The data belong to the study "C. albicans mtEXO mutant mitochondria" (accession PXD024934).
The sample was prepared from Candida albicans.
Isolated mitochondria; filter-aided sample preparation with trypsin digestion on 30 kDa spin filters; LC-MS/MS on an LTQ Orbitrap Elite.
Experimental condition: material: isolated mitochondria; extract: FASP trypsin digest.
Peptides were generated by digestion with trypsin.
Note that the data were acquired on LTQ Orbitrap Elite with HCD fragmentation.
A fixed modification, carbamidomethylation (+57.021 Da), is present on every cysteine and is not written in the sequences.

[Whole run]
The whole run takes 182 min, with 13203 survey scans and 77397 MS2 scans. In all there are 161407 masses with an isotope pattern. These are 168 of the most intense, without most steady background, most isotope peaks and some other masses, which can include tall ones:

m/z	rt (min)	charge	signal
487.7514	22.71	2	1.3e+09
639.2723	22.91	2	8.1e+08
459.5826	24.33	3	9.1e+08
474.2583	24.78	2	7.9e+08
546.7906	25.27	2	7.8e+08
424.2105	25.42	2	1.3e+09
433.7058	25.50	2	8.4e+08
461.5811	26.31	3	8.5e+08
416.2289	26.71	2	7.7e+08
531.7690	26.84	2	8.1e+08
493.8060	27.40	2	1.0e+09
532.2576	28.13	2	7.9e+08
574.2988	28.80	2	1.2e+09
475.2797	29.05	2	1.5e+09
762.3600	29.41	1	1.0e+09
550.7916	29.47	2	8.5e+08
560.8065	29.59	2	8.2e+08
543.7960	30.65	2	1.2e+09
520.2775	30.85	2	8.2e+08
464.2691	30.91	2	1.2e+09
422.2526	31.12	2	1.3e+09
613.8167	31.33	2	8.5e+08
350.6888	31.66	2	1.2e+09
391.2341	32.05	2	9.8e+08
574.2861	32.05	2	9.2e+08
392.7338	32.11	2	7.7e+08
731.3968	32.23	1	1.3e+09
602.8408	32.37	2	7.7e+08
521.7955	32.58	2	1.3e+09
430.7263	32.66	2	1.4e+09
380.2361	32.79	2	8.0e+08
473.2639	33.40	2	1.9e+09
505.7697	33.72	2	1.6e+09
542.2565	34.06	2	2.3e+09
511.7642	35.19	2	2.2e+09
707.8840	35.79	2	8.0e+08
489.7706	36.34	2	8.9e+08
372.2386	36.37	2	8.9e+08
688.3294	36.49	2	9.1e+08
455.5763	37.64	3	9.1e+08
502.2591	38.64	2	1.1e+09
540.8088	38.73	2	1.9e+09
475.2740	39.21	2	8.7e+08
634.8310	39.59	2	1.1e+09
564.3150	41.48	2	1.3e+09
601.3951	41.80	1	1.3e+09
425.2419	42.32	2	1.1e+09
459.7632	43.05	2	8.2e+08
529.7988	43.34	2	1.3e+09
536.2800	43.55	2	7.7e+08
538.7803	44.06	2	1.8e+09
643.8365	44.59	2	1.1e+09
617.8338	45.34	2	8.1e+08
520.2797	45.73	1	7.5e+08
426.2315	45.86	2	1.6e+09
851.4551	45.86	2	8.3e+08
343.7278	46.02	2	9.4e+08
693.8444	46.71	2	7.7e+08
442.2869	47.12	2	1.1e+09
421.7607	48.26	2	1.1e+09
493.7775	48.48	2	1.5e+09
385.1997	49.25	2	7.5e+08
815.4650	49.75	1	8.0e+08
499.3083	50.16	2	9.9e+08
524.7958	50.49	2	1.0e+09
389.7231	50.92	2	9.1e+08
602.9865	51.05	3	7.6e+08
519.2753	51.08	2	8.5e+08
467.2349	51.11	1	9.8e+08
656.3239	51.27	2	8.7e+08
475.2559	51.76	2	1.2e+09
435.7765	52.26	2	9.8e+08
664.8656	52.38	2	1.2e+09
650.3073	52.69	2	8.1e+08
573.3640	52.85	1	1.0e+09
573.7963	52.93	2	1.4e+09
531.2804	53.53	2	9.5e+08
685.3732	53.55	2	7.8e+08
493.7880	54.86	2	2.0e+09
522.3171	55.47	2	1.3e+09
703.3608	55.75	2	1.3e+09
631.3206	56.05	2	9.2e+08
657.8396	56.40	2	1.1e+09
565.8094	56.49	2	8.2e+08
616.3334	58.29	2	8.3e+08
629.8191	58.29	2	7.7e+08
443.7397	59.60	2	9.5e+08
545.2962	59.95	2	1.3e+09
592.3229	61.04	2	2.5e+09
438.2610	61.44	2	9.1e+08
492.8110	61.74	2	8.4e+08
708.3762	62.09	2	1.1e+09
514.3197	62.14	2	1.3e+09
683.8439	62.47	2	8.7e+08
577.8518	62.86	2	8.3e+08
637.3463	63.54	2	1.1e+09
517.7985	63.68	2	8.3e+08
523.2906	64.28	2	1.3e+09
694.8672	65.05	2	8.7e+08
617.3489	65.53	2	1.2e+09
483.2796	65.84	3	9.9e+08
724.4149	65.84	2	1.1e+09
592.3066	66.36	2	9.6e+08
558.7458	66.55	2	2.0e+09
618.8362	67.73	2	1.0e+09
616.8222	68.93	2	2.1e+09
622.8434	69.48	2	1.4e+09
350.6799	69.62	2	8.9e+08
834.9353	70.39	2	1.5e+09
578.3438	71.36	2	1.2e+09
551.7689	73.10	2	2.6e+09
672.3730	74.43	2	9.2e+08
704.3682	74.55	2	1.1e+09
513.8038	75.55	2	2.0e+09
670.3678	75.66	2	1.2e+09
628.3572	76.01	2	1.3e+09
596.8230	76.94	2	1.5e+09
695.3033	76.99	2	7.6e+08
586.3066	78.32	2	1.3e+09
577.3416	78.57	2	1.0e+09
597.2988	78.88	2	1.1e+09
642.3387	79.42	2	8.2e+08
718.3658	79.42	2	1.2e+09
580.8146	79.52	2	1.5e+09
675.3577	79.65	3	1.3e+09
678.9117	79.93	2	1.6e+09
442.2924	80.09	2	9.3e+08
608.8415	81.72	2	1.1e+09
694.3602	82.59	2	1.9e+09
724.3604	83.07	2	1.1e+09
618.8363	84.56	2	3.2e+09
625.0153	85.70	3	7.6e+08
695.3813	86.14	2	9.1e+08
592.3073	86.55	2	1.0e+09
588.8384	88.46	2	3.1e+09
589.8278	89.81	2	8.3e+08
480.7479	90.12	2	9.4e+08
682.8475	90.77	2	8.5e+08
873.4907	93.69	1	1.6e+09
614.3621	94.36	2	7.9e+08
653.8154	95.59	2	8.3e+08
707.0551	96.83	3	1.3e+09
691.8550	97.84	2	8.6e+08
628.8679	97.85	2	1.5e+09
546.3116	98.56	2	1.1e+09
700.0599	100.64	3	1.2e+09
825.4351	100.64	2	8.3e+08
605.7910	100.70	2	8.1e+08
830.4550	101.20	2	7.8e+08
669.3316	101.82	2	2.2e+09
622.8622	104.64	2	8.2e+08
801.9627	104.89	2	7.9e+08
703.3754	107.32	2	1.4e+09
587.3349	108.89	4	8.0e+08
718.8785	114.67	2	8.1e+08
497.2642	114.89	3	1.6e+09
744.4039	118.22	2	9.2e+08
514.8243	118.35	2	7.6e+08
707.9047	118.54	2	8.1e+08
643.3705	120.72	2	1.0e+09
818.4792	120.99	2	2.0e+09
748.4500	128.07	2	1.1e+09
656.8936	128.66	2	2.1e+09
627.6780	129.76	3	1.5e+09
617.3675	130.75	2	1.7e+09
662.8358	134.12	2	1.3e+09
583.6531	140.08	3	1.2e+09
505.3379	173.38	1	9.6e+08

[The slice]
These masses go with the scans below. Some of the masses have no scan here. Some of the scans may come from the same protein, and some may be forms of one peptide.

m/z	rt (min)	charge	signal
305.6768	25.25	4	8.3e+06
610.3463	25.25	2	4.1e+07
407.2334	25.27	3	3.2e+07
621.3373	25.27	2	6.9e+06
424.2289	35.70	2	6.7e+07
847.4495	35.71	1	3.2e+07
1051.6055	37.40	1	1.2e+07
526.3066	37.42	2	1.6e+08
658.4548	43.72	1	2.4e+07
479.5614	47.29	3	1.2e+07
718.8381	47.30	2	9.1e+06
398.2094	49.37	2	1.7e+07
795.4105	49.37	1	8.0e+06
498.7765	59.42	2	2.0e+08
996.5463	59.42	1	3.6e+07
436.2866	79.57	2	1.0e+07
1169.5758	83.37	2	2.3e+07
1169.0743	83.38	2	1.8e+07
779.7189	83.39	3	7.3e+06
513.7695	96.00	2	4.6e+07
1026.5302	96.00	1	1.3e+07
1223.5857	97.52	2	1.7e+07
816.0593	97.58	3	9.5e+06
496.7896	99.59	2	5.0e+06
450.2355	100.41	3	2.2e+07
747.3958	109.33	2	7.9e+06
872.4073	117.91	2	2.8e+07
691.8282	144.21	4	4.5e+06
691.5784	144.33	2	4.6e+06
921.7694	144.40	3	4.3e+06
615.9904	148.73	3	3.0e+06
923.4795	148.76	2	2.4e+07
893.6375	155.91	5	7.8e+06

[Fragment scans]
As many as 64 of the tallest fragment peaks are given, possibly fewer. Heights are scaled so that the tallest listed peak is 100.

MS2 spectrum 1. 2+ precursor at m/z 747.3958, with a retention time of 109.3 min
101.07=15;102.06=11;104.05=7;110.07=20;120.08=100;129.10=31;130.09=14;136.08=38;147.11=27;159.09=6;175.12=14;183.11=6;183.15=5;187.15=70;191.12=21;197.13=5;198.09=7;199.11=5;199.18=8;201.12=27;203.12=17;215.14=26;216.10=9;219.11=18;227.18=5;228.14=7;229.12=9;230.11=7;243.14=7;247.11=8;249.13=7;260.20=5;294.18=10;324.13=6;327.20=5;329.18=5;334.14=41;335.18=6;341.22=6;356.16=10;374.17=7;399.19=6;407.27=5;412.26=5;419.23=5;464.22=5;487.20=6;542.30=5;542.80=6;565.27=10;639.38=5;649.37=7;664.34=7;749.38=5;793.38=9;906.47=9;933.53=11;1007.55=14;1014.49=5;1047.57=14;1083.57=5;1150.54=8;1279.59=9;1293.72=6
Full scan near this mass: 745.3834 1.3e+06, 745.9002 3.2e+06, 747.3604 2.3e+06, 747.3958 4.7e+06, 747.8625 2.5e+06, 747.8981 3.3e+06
Putative IDs:
* FADINGQVNQLFK (confident)
Fragment assignments:
m/z 101.07: imm(Q)
m/z 120.08: imm(F)
m/z 129.10: y1-H2O
m/z 130.09: y1-NH3
m/z 147.11: y1
m/z 191.12: a2
m/z 219.11: b2
m/z 294.18: y2
m/z 334.14: b3
m/z 407.27: y3
m/z 649.37: y5
m/z 933.53: y8
m/z 1047.57: y9

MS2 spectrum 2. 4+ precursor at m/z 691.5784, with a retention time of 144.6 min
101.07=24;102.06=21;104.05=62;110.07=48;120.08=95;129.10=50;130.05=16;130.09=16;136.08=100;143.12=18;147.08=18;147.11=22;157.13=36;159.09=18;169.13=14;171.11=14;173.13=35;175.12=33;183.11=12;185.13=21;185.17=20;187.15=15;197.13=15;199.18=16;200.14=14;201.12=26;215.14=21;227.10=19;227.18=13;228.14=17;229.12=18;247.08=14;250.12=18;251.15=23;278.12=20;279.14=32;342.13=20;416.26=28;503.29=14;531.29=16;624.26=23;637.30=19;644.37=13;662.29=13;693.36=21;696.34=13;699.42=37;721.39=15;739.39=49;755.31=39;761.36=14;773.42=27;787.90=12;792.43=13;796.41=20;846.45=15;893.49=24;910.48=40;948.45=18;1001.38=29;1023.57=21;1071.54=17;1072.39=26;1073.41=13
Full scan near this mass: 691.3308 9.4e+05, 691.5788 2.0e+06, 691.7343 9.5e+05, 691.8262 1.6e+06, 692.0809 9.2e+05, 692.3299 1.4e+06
Putative IDs:
* IHEDEMMDAVNPEDLLHEIDLQR selected as M+1 (confident)
Fragment assignments:
m/z 101.07: imm(Q)
m/z 102.06: imm(E)
m/z 104.05: imm(M)
m/z 110.07: imm(H)
m/z 175.12: y1
m/z 251.15: b2
m/z 342.13: PED internal
m/z 416.26: y3
m/z 531.29: y4
m/z 624.26: b5
m/z 644.37: y5
m/z 739.39: y12++
m/z 755.31: b6
m/z 773.42: y6
m/z 787.90: y13-NH3++
m/z 796.41: y13++
m/z 910.48: y7
m/z 1001.38: b8
m/z 1023.57: y8

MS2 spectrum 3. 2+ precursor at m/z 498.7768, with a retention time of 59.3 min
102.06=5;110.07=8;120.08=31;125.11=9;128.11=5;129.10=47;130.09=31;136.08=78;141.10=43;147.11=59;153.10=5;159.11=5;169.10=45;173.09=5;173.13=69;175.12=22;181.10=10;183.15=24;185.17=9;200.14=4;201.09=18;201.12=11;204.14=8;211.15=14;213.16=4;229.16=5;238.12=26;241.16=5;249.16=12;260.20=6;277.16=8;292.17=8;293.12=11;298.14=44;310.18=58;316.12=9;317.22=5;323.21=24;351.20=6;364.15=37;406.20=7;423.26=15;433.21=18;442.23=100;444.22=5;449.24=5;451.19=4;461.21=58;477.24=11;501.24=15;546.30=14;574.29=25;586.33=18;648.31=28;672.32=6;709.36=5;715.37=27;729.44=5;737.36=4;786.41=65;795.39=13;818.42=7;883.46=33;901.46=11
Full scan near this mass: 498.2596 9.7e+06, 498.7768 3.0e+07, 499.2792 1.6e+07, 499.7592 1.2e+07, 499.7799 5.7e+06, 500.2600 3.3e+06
Putative IDs:
* LPAEYIYK (confident)
Fragment assignments:
m/z 102.06: imm(E)
m/z 129.10: y1-H2O
m/z 130.09: y1-NH3
m/z 136.08: imm(Y)
m/z 141.10: PA-CO internal
m/z 147.11: y1
m/z 169.10: PA internal
m/z 173.09: AE-CO internal
m/z 183.15: a2
m/z 201.09: AE internal
m/z 211.15: b2
m/z 249.16: YI-CO internal
m/z 277.16: YI internal
m/z 292.17: y2-H2O
m/z 293.12: EY internal
m/z 298.14: PAE internal
m/z 310.18: y2
m/z 364.15: AEY internal
m/z 406.20: EYI internal
m/z 423.26: y3
m/z 442.23: y7++
m/z 461.21: PAEY internal
m/z 477.24: AEYI internal
m/z 546.30: a5
m/z 574.29: b5
m/z 586.33: y4
m/z 715.37: y5
m/z 737.36: PAEYIY internal
m/z 786.41: y6
m/z 883.46: y7

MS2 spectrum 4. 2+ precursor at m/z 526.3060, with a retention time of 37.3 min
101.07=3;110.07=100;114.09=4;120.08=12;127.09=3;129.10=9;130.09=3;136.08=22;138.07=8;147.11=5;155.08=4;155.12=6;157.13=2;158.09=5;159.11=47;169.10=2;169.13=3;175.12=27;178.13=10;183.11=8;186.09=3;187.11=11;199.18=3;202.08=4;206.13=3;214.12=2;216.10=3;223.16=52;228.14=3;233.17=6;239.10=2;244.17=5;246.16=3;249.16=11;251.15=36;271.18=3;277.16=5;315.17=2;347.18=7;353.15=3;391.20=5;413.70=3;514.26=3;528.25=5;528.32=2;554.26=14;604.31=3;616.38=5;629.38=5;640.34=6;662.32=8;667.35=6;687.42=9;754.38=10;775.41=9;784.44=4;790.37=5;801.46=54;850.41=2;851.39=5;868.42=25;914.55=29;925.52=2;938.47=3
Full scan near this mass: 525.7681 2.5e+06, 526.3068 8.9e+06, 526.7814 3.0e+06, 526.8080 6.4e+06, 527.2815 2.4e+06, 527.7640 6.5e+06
Putative IDs:
* HLNASQIIR (confident)
Fragment assignments:
m/z 101.07: imm(Q)
m/z 110.07: imm(H)
m/z 158.09: y1-NH3
m/z 175.12: y1
m/z 186.09: NA internal
m/z 216.10: SQ internal
m/z 223.16: a2
m/z 228.14: LN internal
m/z 251.15: b2
m/z 271.18: y2-NH3
m/z 347.18: b3-H2O
m/z 616.38: y5
m/z 687.42: y6
m/z 784.44: y7-NH3
m/z 801.46: y7
m/z 914.55: y8

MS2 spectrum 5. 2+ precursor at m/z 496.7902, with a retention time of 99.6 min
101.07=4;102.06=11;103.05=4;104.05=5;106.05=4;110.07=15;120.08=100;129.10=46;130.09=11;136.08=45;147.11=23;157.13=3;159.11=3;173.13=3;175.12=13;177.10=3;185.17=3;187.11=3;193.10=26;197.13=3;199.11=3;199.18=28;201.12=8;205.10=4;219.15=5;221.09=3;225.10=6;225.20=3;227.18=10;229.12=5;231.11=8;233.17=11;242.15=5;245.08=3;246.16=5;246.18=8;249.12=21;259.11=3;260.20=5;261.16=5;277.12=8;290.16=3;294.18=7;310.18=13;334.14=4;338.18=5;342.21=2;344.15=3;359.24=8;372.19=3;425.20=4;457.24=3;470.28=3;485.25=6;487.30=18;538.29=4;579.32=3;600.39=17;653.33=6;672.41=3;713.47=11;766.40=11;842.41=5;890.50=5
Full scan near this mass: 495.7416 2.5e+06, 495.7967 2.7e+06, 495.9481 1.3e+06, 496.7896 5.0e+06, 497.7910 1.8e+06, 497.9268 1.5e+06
Putative IDs:
* LLLDIDYK (confident)
Fragment assignments:
m/z 129.10: y1-H2O
m/z 130.09: y1-NH3
m/z 136.08: imm(Y)
m/z 147.11: y1
m/z 199.18: a2
m/z 227.18: b2
m/z 310.18: y2
m/z 344.15: DID internal
m/z 425.20: y3
m/z 538.29: y4
m/z 766.40: y6

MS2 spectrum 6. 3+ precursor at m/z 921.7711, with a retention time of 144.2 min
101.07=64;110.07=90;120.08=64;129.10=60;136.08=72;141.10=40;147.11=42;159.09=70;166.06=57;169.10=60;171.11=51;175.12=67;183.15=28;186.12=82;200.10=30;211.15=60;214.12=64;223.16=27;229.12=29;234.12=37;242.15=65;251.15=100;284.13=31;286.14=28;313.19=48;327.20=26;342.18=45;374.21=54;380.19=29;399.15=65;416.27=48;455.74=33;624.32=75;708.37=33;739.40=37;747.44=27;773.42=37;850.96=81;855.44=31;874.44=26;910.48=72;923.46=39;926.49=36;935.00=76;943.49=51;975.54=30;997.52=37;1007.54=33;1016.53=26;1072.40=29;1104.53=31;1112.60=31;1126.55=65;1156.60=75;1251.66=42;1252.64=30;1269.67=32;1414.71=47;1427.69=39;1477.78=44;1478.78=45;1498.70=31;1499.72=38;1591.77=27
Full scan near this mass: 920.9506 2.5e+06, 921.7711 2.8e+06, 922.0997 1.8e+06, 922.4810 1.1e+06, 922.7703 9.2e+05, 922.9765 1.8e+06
Putative IDs:
* IHEDEMMDAVNPEDLLHEIDLQR selected as M+1 (probable)
Fragment assignments:
m/z 101.07: imm(Q)
m/z 110.07: imm(H)
m/z 175.12: y1
m/z 223.16: a2
m/z 251.15: b2
m/z 286.14: DAV internal
m/z 380.19: b3
m/z 416.27: y3
m/z 455.74: y7++
m/z 739.40: y12++
m/z 773.42: y6
m/z 910.48: y7
m/z 1072.40: b9
m/z 1251.66: y10
m/z 1477.78: y12
m/z 1478.78: y12 isotope

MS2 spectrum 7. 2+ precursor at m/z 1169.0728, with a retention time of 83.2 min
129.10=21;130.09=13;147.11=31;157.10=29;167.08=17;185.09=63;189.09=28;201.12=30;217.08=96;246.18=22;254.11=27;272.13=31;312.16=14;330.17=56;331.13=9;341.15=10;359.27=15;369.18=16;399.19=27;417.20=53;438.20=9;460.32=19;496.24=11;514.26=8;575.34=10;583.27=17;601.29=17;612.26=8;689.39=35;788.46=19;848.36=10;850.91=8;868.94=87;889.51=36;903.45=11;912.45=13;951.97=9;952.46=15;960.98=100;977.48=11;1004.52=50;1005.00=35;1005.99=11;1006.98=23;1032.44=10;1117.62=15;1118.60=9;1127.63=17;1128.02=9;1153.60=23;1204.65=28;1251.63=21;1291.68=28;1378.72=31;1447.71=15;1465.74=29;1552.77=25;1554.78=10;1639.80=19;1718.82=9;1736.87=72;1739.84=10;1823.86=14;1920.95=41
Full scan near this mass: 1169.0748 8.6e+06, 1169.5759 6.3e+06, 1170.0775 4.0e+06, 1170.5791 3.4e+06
Putative IDs:
* SELSPSPSSSSSSLDTVNDTLVK (confident)
Fragment assignments:
m/z 129.10: y1-H2O
m/z 130.09: y1-NH3
m/z 147.11: y1
m/z 157.10: SP-CO internal
m/z 167.08: SP-H2O internal
m/z 185.09: SP internal
m/z 189.09: a2
m/z 201.12: LS internal
m/z 217.08: b2
m/z 246.18: y2
m/z 254.11: SPS-H2O internal
m/z 272.13: SPS internal
m/z 312.16: b3-H2O
m/z 330.17: b3
m/z 331.13: NDT internal
m/z 359.27: y3
m/z 369.18: SPSP internal
m/z 399.19: b4-H2O
m/z 417.20: b4
m/z 460.32: y4
m/z 496.24: b5-H2O
m/z 514.26: b5
m/z 575.34: y5
m/z 583.27: b6-H2O
m/z 601.29: b6
m/z 689.39: y6
m/z 788.46: y7
m/z 868.94: y17++
m/z 889.51: y8
m/z 903.45: y18-H2O++
m/z 912.45: y18++
m/z 951.97: y19-H2O++
m/z 952.46: y19-NH3++
m/z 960.98: y19++
m/z 1117.62: y10
m/z 1204.65: y11
m/z 1291.68: y12
m/z 1378.72: y13
m/z 1465.74: y14
m/z 1552.77: y15
m/z 1639.80: y16
m/z 1736.87: y17
m/z 1920.95: y19

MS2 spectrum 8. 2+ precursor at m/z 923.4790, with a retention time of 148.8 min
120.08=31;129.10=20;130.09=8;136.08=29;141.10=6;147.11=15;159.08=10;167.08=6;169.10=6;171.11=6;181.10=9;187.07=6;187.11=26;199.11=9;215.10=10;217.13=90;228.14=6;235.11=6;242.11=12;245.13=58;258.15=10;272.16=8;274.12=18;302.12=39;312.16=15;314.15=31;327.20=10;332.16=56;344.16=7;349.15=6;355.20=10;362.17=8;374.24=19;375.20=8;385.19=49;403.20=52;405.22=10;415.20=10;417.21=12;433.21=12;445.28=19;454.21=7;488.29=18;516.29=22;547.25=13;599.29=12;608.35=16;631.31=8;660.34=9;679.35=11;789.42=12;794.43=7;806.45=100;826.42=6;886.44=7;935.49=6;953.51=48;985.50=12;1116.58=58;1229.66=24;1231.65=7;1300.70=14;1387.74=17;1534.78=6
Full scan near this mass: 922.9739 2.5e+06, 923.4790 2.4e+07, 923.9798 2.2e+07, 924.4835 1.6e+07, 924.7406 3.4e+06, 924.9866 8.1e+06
Putative IDs:
* DVPFSAIYFPTYANLK (confident)
Fragment assignments:
m/z 120.08: imm(F)
m/z 129.10: y1-H2O
m/z 130.09: y1-NH3
m/z 136.08: imm(Y)
m/z 147.11: y1
m/z 187.11: a2
m/z 215.10: b2
m/z 272.16: SAI internal
m/z 312.16: b3
m/z 314.15: PFS-H2O internal
m/z 332.16: PFS internal
m/z 344.16: PTY-H2O internal
m/z 349.15: YAN internal
m/z 362.17: PTY internal
m/z 374.24: y3
m/z 403.20: PFSA internal
m/z 433.21: PTYA internal
m/z 445.28: y4
m/z 516.29: PFSAI internal
m/z 547.25: PTYAN internal
m/z 599.29: b6-H2O
m/z 608.35: y5
m/z 660.34: PTYANL internal
m/z 679.35: PFSAIY internal
m/z 789.42: y7-NH3
m/z 806.45: y7
m/z 953.51: y8
m/z 1116.58: y9
m/z 1229.66: y10
m/z 1300.70: y11
m/z 1387.74: y12

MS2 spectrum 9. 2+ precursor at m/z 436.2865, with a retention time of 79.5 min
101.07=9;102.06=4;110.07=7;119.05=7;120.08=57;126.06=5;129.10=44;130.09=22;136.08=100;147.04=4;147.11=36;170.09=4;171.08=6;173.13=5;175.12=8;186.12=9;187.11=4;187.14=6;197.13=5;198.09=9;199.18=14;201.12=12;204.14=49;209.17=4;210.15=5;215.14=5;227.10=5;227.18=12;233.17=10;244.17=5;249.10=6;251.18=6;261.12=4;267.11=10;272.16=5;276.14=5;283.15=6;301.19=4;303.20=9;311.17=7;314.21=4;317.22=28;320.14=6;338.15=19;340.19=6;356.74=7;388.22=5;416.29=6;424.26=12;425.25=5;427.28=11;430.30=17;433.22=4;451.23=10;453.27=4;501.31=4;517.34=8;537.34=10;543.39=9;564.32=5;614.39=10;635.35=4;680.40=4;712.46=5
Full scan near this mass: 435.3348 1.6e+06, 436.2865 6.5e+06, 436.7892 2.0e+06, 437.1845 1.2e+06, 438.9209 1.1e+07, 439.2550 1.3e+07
Putative IDs:
* QSLLLLGK (confident)
Fragment assignments:
m/z 101.07: a1
m/z 129.10: y1-H2O
m/z 130.09: y1-NH3
m/z 147.11: y1
m/z 186.12: y2-H2O
m/z 187.11: y2-NH3
m/z 198.09: b2-H2O
m/z 204.14: y2
m/z 301.19: a3
m/z 311.17: b3-H2O
m/z 314.21: SLL internal
m/z 317.22: y3
m/z 424.26: b4-H2O
m/z 427.28: p-H2O++
m/z 430.30: y4
m/z 537.34: b5-H2O
m/z 543.39: y5

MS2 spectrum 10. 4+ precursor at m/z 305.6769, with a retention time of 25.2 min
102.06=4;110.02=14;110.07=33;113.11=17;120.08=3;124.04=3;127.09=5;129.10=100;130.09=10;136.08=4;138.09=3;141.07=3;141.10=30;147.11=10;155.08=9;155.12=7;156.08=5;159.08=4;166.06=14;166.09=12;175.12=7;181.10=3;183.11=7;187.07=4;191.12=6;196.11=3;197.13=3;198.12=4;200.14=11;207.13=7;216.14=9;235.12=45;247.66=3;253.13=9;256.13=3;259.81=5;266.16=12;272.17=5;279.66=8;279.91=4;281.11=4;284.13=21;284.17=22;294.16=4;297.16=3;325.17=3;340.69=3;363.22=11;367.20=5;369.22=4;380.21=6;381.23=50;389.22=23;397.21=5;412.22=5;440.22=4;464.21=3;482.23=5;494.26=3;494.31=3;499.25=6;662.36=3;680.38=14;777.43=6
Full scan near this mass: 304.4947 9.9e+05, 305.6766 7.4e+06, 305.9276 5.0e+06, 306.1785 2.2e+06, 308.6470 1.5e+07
Putative IDs:
* NLSKPGEIPHK (confident)
Fragment assignments:
m/z 102.06: imm(E)
m/z 110.07: imm(H)
m/z 129.10: y1-H2O
m/z 130.09: y1-NH3
m/z 147.11: y1
m/z 191.12: y3++
m/z 200.14: a2
m/z 247.66: y4++
m/z 259.81: y7+++
m/z 266.16: y2-H2O
m/z 284.13: PGE internal
m/z 284.17: y2
m/z 340.69: y6++
m/z 363.22: y3-H2O
m/z 369.22: y10+++
m/z 380.21: y7-H2O++
m/z 381.23: y3
m/z 389.22: y7++
m/z 397.21: PGEI internal
m/z 412.22: KPGE internal
m/z 494.26: PGEIP internal
m/z 494.31: y4
m/z 662.36: y6-H2O
m/z 680.38: y6
m/z 777.43: y7

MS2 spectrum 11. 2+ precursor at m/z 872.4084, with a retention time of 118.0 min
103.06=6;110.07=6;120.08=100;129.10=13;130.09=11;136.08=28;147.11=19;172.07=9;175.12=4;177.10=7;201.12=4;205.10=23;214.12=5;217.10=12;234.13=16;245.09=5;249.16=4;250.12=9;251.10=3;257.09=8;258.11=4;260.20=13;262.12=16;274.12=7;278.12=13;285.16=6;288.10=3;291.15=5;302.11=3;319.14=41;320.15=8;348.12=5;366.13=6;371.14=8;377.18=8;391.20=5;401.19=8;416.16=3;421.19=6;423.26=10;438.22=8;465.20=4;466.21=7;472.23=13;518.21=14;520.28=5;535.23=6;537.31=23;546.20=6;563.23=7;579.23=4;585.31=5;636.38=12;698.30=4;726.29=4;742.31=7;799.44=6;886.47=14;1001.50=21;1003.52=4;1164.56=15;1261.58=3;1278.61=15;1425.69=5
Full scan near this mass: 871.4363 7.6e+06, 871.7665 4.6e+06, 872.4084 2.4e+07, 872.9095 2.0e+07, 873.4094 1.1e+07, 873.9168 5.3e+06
Putative IDs:
* FGNFNYDSYVNYIK (confident)
Fragment assignments:
m/z 120.08: imm(F)
m/z 129.10: y1-H2O
m/z 130.09: y1-NH3
m/z 136.08: imm(Y)
m/z 147.11: y1
m/z 172.07: GN internal
m/z 177.10: a2
m/z 205.10: b2
m/z 214.12: VN internal
m/z 234.13: NF-CO internal
m/z 250.12: NY-CO internal
m/z 251.10: SY internal
m/z 260.20: y2
m/z 262.12: NF internal
m/z 278.12: NY internal
m/z 291.15: a3
m/z 302.11: b3-NH3
m/z 319.14: b3
m/z 348.12: YDS-H2O internal
m/z 366.13: YDS internal
m/z 377.18: YVN internal
m/z 391.20: NYI internal
m/z 423.26: y3
m/z 438.22: a4
m/z 465.20: DSYV internal
m/z 466.21: b4
m/z 520.28: y4-NH3
m/z 537.31: y4
m/z 563.23: b5-NH3
m/z 636.38: y5
m/z 726.29: b6-NH3
m/z 799.44: y6
m/z 886.47: y7
m/z 1001.50: y8
m/z 1164.56: y9
m/z 1261.58: y10-NH3
m/z 1278.61: y10
m/z 1425.69: y11

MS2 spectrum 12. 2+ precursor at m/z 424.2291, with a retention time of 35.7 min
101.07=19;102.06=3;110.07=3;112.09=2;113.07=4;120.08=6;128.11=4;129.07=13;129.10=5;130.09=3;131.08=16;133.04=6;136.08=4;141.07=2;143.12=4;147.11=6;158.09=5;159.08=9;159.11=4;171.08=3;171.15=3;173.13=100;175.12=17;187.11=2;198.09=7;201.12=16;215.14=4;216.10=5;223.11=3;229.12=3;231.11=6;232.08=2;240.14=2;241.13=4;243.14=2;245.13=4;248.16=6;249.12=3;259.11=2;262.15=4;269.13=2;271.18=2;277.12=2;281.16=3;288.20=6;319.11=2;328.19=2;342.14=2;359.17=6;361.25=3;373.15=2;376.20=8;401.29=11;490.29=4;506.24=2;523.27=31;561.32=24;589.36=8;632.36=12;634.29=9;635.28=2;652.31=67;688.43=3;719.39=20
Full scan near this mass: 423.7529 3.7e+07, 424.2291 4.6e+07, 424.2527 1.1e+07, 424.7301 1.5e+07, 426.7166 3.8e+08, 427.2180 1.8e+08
Putative IDs:
* GASACLLR (confident)
Fragment assignments:
m/z 101.07: a2
m/z 112.09: imm(R-NH3)
m/z 129.07: b2
m/z 133.04: imm(C(cam))
m/z 158.09: y1-NH3
m/z 175.12: y1
m/z 198.09: b3-H2O
m/z 216.10: b3
m/z 269.13: b4-H2O
m/z 271.18: y2-NH3
m/z 281.16: y4++
m/z 288.20: y2
m/z 319.11: SAC internal
m/z 401.29: y3
m/z 561.32: y4
m/z 632.36: y5
m/z 719.39: y6
Likely also present: ASVVEITK, charge 2, m/z 423.75; its peaks: y1 147.11, b2 159.08, y2 248.16, y3 361.25, y4 490.29, y5 589.36, y6 688.43

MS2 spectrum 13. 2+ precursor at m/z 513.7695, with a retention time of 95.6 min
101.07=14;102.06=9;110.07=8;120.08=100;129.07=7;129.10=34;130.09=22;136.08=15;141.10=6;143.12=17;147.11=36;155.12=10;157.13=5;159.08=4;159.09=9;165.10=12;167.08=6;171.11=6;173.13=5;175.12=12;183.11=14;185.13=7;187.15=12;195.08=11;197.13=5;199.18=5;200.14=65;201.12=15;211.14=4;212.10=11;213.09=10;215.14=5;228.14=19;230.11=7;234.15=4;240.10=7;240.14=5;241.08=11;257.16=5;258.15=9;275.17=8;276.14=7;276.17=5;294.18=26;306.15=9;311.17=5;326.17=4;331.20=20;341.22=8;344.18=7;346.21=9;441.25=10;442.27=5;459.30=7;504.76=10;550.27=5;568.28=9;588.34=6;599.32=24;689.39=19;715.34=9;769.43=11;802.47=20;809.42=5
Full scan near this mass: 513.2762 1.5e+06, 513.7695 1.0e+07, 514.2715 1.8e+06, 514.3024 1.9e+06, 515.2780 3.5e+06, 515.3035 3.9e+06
Putative IDs:
* QEGLSAFFK (confident)
Fragment assignments:
m/z 101.07: a1
m/z 102.06: imm(E)
m/z 120.08: imm(F)
m/z 129.10: y1-H2O
m/z 130.09: y1-NH3
m/z 147.11: y1
m/z 230.11: a2
m/z 240.10: b2-H2O
m/z 240.14: GLS-H2O internal
m/z 241.08: b2-NH3
m/z 258.15: GLS internal
m/z 276.17: y2-H2O
m/z 294.18: y2
m/z 306.15: SAF internal
m/z 441.25: y3
m/z 504.76: p-H2O++
m/z 568.28: b6-H2O
m/z 599.32: y5
m/z 715.34: b7-H2O
m/z 769.43: y7

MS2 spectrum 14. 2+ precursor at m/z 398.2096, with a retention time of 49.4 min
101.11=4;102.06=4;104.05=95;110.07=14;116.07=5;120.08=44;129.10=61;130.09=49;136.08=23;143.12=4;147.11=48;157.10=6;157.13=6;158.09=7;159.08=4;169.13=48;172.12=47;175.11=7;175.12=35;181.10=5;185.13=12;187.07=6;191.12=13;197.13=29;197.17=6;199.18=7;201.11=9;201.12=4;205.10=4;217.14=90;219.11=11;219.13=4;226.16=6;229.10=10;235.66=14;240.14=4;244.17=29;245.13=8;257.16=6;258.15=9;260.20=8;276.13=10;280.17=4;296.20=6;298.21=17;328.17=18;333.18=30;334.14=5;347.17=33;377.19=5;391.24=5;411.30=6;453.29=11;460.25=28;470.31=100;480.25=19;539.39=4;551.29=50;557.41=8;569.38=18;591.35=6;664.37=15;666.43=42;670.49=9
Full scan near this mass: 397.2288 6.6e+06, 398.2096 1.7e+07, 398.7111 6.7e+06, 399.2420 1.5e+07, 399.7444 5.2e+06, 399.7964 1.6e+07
Putative IDs:
* MIAFGEK (confident)
Fragment assignments:
m/z 101.11: imm(K)
m/z 102.06: imm(E)
m/z 104.05: imm(M)
m/z 120.08: imm(F)
m/z 129.10: y1-H2O
m/z 130.09: y1-NH3
m/z 147.11: y1
m/z 217.14: a2
m/z 245.13: b2
m/z 258.15: y2-H2O
m/z 333.18: y3
m/z 334.14: FGE internal
m/z 480.25: y4
m/z 551.29: y5
m/z 664.37: y6

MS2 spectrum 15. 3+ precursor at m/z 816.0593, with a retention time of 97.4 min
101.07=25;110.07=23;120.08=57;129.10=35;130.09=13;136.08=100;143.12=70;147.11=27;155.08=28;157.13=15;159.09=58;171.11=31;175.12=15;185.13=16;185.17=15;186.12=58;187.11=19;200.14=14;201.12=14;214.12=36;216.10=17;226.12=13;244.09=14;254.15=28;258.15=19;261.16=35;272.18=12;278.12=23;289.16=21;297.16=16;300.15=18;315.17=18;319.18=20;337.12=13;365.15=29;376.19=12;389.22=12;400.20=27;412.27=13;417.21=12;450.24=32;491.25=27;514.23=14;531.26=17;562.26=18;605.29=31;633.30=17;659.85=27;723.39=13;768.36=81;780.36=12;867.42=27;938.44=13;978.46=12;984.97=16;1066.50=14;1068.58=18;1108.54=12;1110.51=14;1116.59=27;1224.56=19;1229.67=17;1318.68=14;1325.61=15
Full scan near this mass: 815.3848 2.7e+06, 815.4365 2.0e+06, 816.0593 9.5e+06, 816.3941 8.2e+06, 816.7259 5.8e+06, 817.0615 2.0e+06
Putative IDs:
* GISGYPGVYNLTNDQVYNSQEK (confident)
Fragment assignments:
m/z 101.07: imm(Q)
m/z 129.10: y1-H2O
m/z 130.09: y1-NH3
m/z 136.08: imm(Y)
m/z 143.12: a2
m/z 147.11: y1
m/z 171.11: b2
m/z 254.15: PGV internal
m/z 258.15: b3
m/z 297.16: b4-H2O
m/z 315.17: b4
m/z 365.15: YNS internal
m/z 417.21: YPGV internal
m/z 491.25: y4
m/z 531.26: PGVYN internal
m/z 605.29: y5
m/z 768.36: y6
m/z 867.42: y7
m/z 978.46: y8-NH3
m/z 984.97: y17++
m/z 1066.50: y18++
m/z 1110.51: y9
m/z 1224.56: y10
m/z 1325.61: y11
Likely also present: NVWLTNLFNDHKK, charge 2, m/z 814.94; its peaks: b2 214.12, b3 400.20, y3 412.27, y9 1116.59, y10 1229.67

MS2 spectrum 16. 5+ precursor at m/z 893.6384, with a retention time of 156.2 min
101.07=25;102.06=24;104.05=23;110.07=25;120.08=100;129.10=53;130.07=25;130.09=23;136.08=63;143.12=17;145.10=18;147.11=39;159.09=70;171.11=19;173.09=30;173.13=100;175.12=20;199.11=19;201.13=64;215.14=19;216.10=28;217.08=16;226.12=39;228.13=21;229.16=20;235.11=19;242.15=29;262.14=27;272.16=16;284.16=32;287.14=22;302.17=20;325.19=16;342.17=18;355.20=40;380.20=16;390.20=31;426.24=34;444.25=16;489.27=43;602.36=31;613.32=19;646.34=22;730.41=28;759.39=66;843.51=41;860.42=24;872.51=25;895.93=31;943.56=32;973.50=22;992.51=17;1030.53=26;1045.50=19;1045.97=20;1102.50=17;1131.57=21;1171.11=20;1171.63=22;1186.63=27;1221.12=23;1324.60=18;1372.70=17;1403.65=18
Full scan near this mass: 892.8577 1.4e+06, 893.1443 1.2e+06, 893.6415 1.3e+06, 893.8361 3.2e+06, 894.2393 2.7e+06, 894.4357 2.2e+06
Putative IDs: unidentified

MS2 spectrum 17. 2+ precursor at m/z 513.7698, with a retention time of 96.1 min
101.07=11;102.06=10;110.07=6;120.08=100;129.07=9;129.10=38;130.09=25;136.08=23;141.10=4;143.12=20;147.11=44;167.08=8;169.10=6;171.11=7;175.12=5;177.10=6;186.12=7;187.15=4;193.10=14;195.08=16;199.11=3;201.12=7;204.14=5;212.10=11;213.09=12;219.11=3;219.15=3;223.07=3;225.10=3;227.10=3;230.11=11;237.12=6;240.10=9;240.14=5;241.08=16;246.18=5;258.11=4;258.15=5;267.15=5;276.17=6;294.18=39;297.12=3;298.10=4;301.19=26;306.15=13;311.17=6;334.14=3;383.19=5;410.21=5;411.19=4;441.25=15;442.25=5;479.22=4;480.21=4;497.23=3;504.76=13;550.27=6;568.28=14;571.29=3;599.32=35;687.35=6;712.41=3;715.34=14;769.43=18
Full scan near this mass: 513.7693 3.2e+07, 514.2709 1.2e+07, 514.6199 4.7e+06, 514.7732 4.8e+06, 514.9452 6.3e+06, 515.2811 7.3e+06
Same precursor as scan 13. Shared peaks include that scan's y1, y2, y3, y5 and y7.
Putative IDs:
* QEGLSAFFK (confident)
Fragment assignments:
m/z 101.07: a1
m/z 102.06: imm(E)
m/z 120.08: imm(F)
m/z 129.10: y1-H2O
m/z 130.09: y1-NH3
m/z 143.12: GL-CO internal
m/z 147.11: y1
m/z 171.11: GL internal
m/z 201.12: LS internal
m/z 219.11: AF internal
m/z 230.11: a2
m/z 240.10: b2-H2O
m/z 240.14: GLS-H2O internal
m/z 241.08: b2-NH3
m/z 258.11: b2
m/z 258.15: GLS internal
m/z 276.17: y2-H2O
m/z 294.18: y2
m/z 297.12: b3-H2O
m/z 298.10: b3-NH3
m/z 306.15: SAF internal
m/z 410.21: b4-H2O
m/z 411.19: b4-NH3
m/z 441.25: y3
m/z 497.23: b5-H2O
m/z 504.76: p-H2O++
m/z 568.28: b6-H2O
m/z 599.32: y5
m/z 712.41: y6
m/z 715.34: b7-H2O
m/z 769.43: y7

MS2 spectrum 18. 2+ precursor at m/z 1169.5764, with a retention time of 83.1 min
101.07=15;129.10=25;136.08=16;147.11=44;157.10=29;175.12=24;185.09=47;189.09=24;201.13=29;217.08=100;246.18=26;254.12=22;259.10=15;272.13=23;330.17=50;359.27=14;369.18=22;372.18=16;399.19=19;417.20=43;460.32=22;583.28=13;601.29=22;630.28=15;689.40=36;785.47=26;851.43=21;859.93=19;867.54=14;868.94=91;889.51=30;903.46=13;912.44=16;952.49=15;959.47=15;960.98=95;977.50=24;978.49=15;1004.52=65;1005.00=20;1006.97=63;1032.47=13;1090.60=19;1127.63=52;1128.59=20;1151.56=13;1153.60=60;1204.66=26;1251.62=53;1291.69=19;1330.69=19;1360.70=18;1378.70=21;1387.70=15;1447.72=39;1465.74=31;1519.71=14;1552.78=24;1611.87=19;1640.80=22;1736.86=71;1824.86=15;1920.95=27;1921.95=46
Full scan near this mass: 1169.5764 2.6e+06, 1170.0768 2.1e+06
Putative IDs:
* SELSPSPSSSSSSLDTVNDTLVK selected as M+1 (confident)
Fragment assignments:
m/z 129.10: y1-H2O
m/z 147.11: y1
m/z 157.10: SP-CO internal
m/z 185.09: SP internal
m/z 189.09: a2
m/z 201.13: LS internal
m/z 217.08: b2
m/z 246.18: y2
m/z 254.12: SPS-H2O internal
m/z 272.13: SPS internal
m/z 330.17: b3
m/z 359.27: y3
m/z 369.18: SPSP internal
m/z 399.19: b4-H2O
m/z 417.20: b4
m/z 460.32: y4
m/z 583.28: b6-H2O
m/z 601.29: b6
m/z 689.40: y6
m/z 859.93: y17-H2O++
m/z 868.94: y17++
m/z 889.51: y8
m/z 903.46: y18-H2O++
m/z 912.44: y18++
m/z 952.49: y19-NH3++
m/z 960.98: y19++
m/z 1004.52: y9
m/z 1204.66: y11
m/z 1291.69: y12
m/z 1360.70: y13-H2O
m/z 1378.70: y13
m/z 1447.72: y14-H2O
m/z 1465.74: y14
m/z 1552.78: y15
m/z 1736.86: y17
m/z 1920.95: y19
m/z 1921.95: y19 isotope

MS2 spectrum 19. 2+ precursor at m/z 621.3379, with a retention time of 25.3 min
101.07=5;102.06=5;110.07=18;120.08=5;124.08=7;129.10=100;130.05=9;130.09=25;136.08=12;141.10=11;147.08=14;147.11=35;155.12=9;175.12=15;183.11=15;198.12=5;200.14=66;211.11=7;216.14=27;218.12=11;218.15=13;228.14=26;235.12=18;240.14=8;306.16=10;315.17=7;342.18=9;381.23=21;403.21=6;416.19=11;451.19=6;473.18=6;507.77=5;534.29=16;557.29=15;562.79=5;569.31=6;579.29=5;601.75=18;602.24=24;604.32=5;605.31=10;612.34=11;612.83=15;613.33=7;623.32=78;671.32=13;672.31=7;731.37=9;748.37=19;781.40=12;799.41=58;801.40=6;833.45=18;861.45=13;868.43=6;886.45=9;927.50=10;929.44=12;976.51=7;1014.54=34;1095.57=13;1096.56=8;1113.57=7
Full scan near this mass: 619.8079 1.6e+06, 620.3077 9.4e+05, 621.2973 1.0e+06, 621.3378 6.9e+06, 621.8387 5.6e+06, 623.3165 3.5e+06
Relative to scan 10, the neutral mass is about 21.98 Da heavier. Shared peaks include that scan's y1 and y3. Moved by the same mass: that scan's y7 to 799.41.
Putative IDs:
* NLSKPGEIPHK + a sodium ion in place of a proton (+21.982 Da) (site open) (probable)
Fragment assignments:
m/z 110.07: imm(H)
m/z 129.10: y1-H2O
m/z 130.09: y1-NH3
m/z 147.11: y1
m/z 200.14: a2
m/z 211.11: b2-NH3
m/z 228.14: b2
m/z 315.17: b3
m/z 381.23: y3
m/z 507.77: y9++
m/z 612.34: p-H2O++
m/z 612.83: p-H2O++ isotope
m/z 748.37: b7
m/z 781.40: y7-H2O
m/z 799.41: y7
m/z 833.45: a8
m/z 861.45: b8
m/z 927.50: y8
m/z 1014.54: y9
m/z 1095.57: b10

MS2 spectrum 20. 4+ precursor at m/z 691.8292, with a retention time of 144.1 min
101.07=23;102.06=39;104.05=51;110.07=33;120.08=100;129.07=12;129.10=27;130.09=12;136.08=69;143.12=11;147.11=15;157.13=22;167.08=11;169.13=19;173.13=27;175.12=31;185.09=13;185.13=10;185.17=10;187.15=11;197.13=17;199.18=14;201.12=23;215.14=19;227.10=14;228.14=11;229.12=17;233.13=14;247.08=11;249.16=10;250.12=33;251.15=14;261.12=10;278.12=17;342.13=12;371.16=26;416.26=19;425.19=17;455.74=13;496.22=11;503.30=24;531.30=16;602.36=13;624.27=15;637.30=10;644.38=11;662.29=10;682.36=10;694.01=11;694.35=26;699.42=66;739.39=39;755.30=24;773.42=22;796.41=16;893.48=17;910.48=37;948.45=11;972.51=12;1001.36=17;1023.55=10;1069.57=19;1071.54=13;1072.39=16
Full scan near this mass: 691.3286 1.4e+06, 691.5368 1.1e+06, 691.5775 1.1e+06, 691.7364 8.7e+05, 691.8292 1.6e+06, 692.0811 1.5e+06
Putative IDs:
* IHEDEMMDAVNPEDLLHEIDLQR selected as M+2 (confident)
Fragment assignments:
m/z 101.07: imm(Q)
m/z 102.06: imm(E)
m/z 104.05: imm(M)
m/z 110.07: imm(H)
m/z 175.12: y1
m/z 251.15: b2
m/z 342.13: PED internal
m/z 416.26: y3
m/z 455.74: y7++
m/z 531.30: y4
m/z 624.27: b5
m/z 644.38: y5
m/z 739.39: y12++
m/z 755.30: b6
m/z 773.42: y6
m/z 796.41: y13++
m/z 910.48: y7
m/z 1001.36: b8
m/z 1023.55: y8
m/z 1072.39: b9

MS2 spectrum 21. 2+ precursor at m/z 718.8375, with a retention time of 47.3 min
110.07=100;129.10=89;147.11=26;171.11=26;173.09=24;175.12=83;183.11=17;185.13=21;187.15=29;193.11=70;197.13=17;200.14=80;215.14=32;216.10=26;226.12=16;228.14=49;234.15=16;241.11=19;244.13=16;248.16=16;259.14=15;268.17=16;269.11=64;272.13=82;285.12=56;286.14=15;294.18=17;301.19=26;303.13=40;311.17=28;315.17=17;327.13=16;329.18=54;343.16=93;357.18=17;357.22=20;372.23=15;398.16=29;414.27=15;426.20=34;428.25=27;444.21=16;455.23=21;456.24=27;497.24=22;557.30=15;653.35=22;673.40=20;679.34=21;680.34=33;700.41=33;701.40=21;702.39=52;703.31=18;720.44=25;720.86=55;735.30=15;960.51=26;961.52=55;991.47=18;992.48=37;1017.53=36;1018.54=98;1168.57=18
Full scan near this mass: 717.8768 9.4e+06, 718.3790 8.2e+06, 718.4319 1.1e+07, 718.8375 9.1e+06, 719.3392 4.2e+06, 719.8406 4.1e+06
Putative IDs:
* HMFGFDPNDKTK (probable)
Fragment assignments:
m/z 110.07: imm(H)
m/z 129.10: y1-H2O
m/z 147.11: y1
m/z 241.11: a2
m/z 248.16: y2
m/z 269.11: b2
m/z 702.39: y6
m/z 735.30: b6
m/z 1168.57: y10

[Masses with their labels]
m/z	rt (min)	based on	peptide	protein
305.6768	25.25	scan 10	NLSKPGEIPHK	AGC1
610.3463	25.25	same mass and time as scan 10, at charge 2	NLSKPGEIPHK	AGC1
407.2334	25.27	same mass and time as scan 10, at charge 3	NLSKPGEIPHK	AGC1
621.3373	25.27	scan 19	NLSKPGEIPHK with a sodium ion in place of a proton (+21.982 Da); the site is not settled	AGC1
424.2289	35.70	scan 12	GASACLLR	AGC1
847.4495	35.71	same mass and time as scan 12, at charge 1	GASACLLR	AGC1
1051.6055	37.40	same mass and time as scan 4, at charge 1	HLNASQIIR	AGC1
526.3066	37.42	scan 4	HLNASQIIR	AGC1
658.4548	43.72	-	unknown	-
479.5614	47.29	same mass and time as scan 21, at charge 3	HMFGFDPNDKTK	AGC1
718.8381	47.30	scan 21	HMFGFDPNDKTK	AGC1
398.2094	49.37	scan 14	MIAFGEK	RAX2
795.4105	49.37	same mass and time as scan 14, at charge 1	MIAFGEK	RAX2
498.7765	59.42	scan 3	LPAEYIYK	AGC1
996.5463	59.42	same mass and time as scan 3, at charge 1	LPAEYIYK	AGC1
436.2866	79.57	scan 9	QSLLLLGK	RAX2
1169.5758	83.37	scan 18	SELSPSPSSSSSSLDTVNDTLVK selected as M+1	AGC1
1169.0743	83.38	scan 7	SELSPSPSSSSSSLDTVNDTLVK	AGC1
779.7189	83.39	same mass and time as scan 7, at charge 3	SELSPSPSSSSSSLDTVNDTLVK	AGC1
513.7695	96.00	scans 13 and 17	QEGLSAFFK	AGC1
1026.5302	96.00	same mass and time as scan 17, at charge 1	QEGLSAFFK	AGC1
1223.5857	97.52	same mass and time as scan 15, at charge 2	GISGYPGVYNLTNDQVYNSQEK	AGC1
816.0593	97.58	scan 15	GISGYPGVYNLTNDQVYNSQEK	AGC1
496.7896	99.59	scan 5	LLLDIDYK	AGC1
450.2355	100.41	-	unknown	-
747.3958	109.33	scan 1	FADINGQVNQLFK	RAX2
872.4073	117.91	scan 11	FGNFNYDSYVNYIK	AGC1
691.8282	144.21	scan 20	IHEDEMMDAVNPEDLLHEIDLQR selected as M+2	RAX2
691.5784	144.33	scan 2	IHEDEMMDAVNPEDLLHEIDLQR selected as M+1	RAX2
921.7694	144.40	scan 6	IHEDEMMDAVNPEDLLHEIDLQR selected as M+1	RAX2
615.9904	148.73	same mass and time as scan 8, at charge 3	DVPFSAIYFPTYANLK	AGC1
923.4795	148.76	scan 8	DVPFSAIYFPTYANLK	AGC1
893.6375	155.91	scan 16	unknown	-

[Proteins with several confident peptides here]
- Scans 1, 2, 6, 9, 14 and 20: 4 peptides of Polarized growth protein RAX2 (RAX2, A0A1D8PFE5). These scans cover residues 110-122, 733-740, 1186-1192 and 1369-1391 of its 1393 residues.
- Scans 3, 4, 5, 7, 8, 10, 11, 12, 13, 15, 17, 18, 19 and 21: 11 peptides of Mitochondrial aspartate-glutamate transporter AGC1 (AGC1, Q5AL11). These scans cover residues 468-487, 497-520, 522-533, 591-599, 640-661, 671-701 and 708-729 of its 731 residues.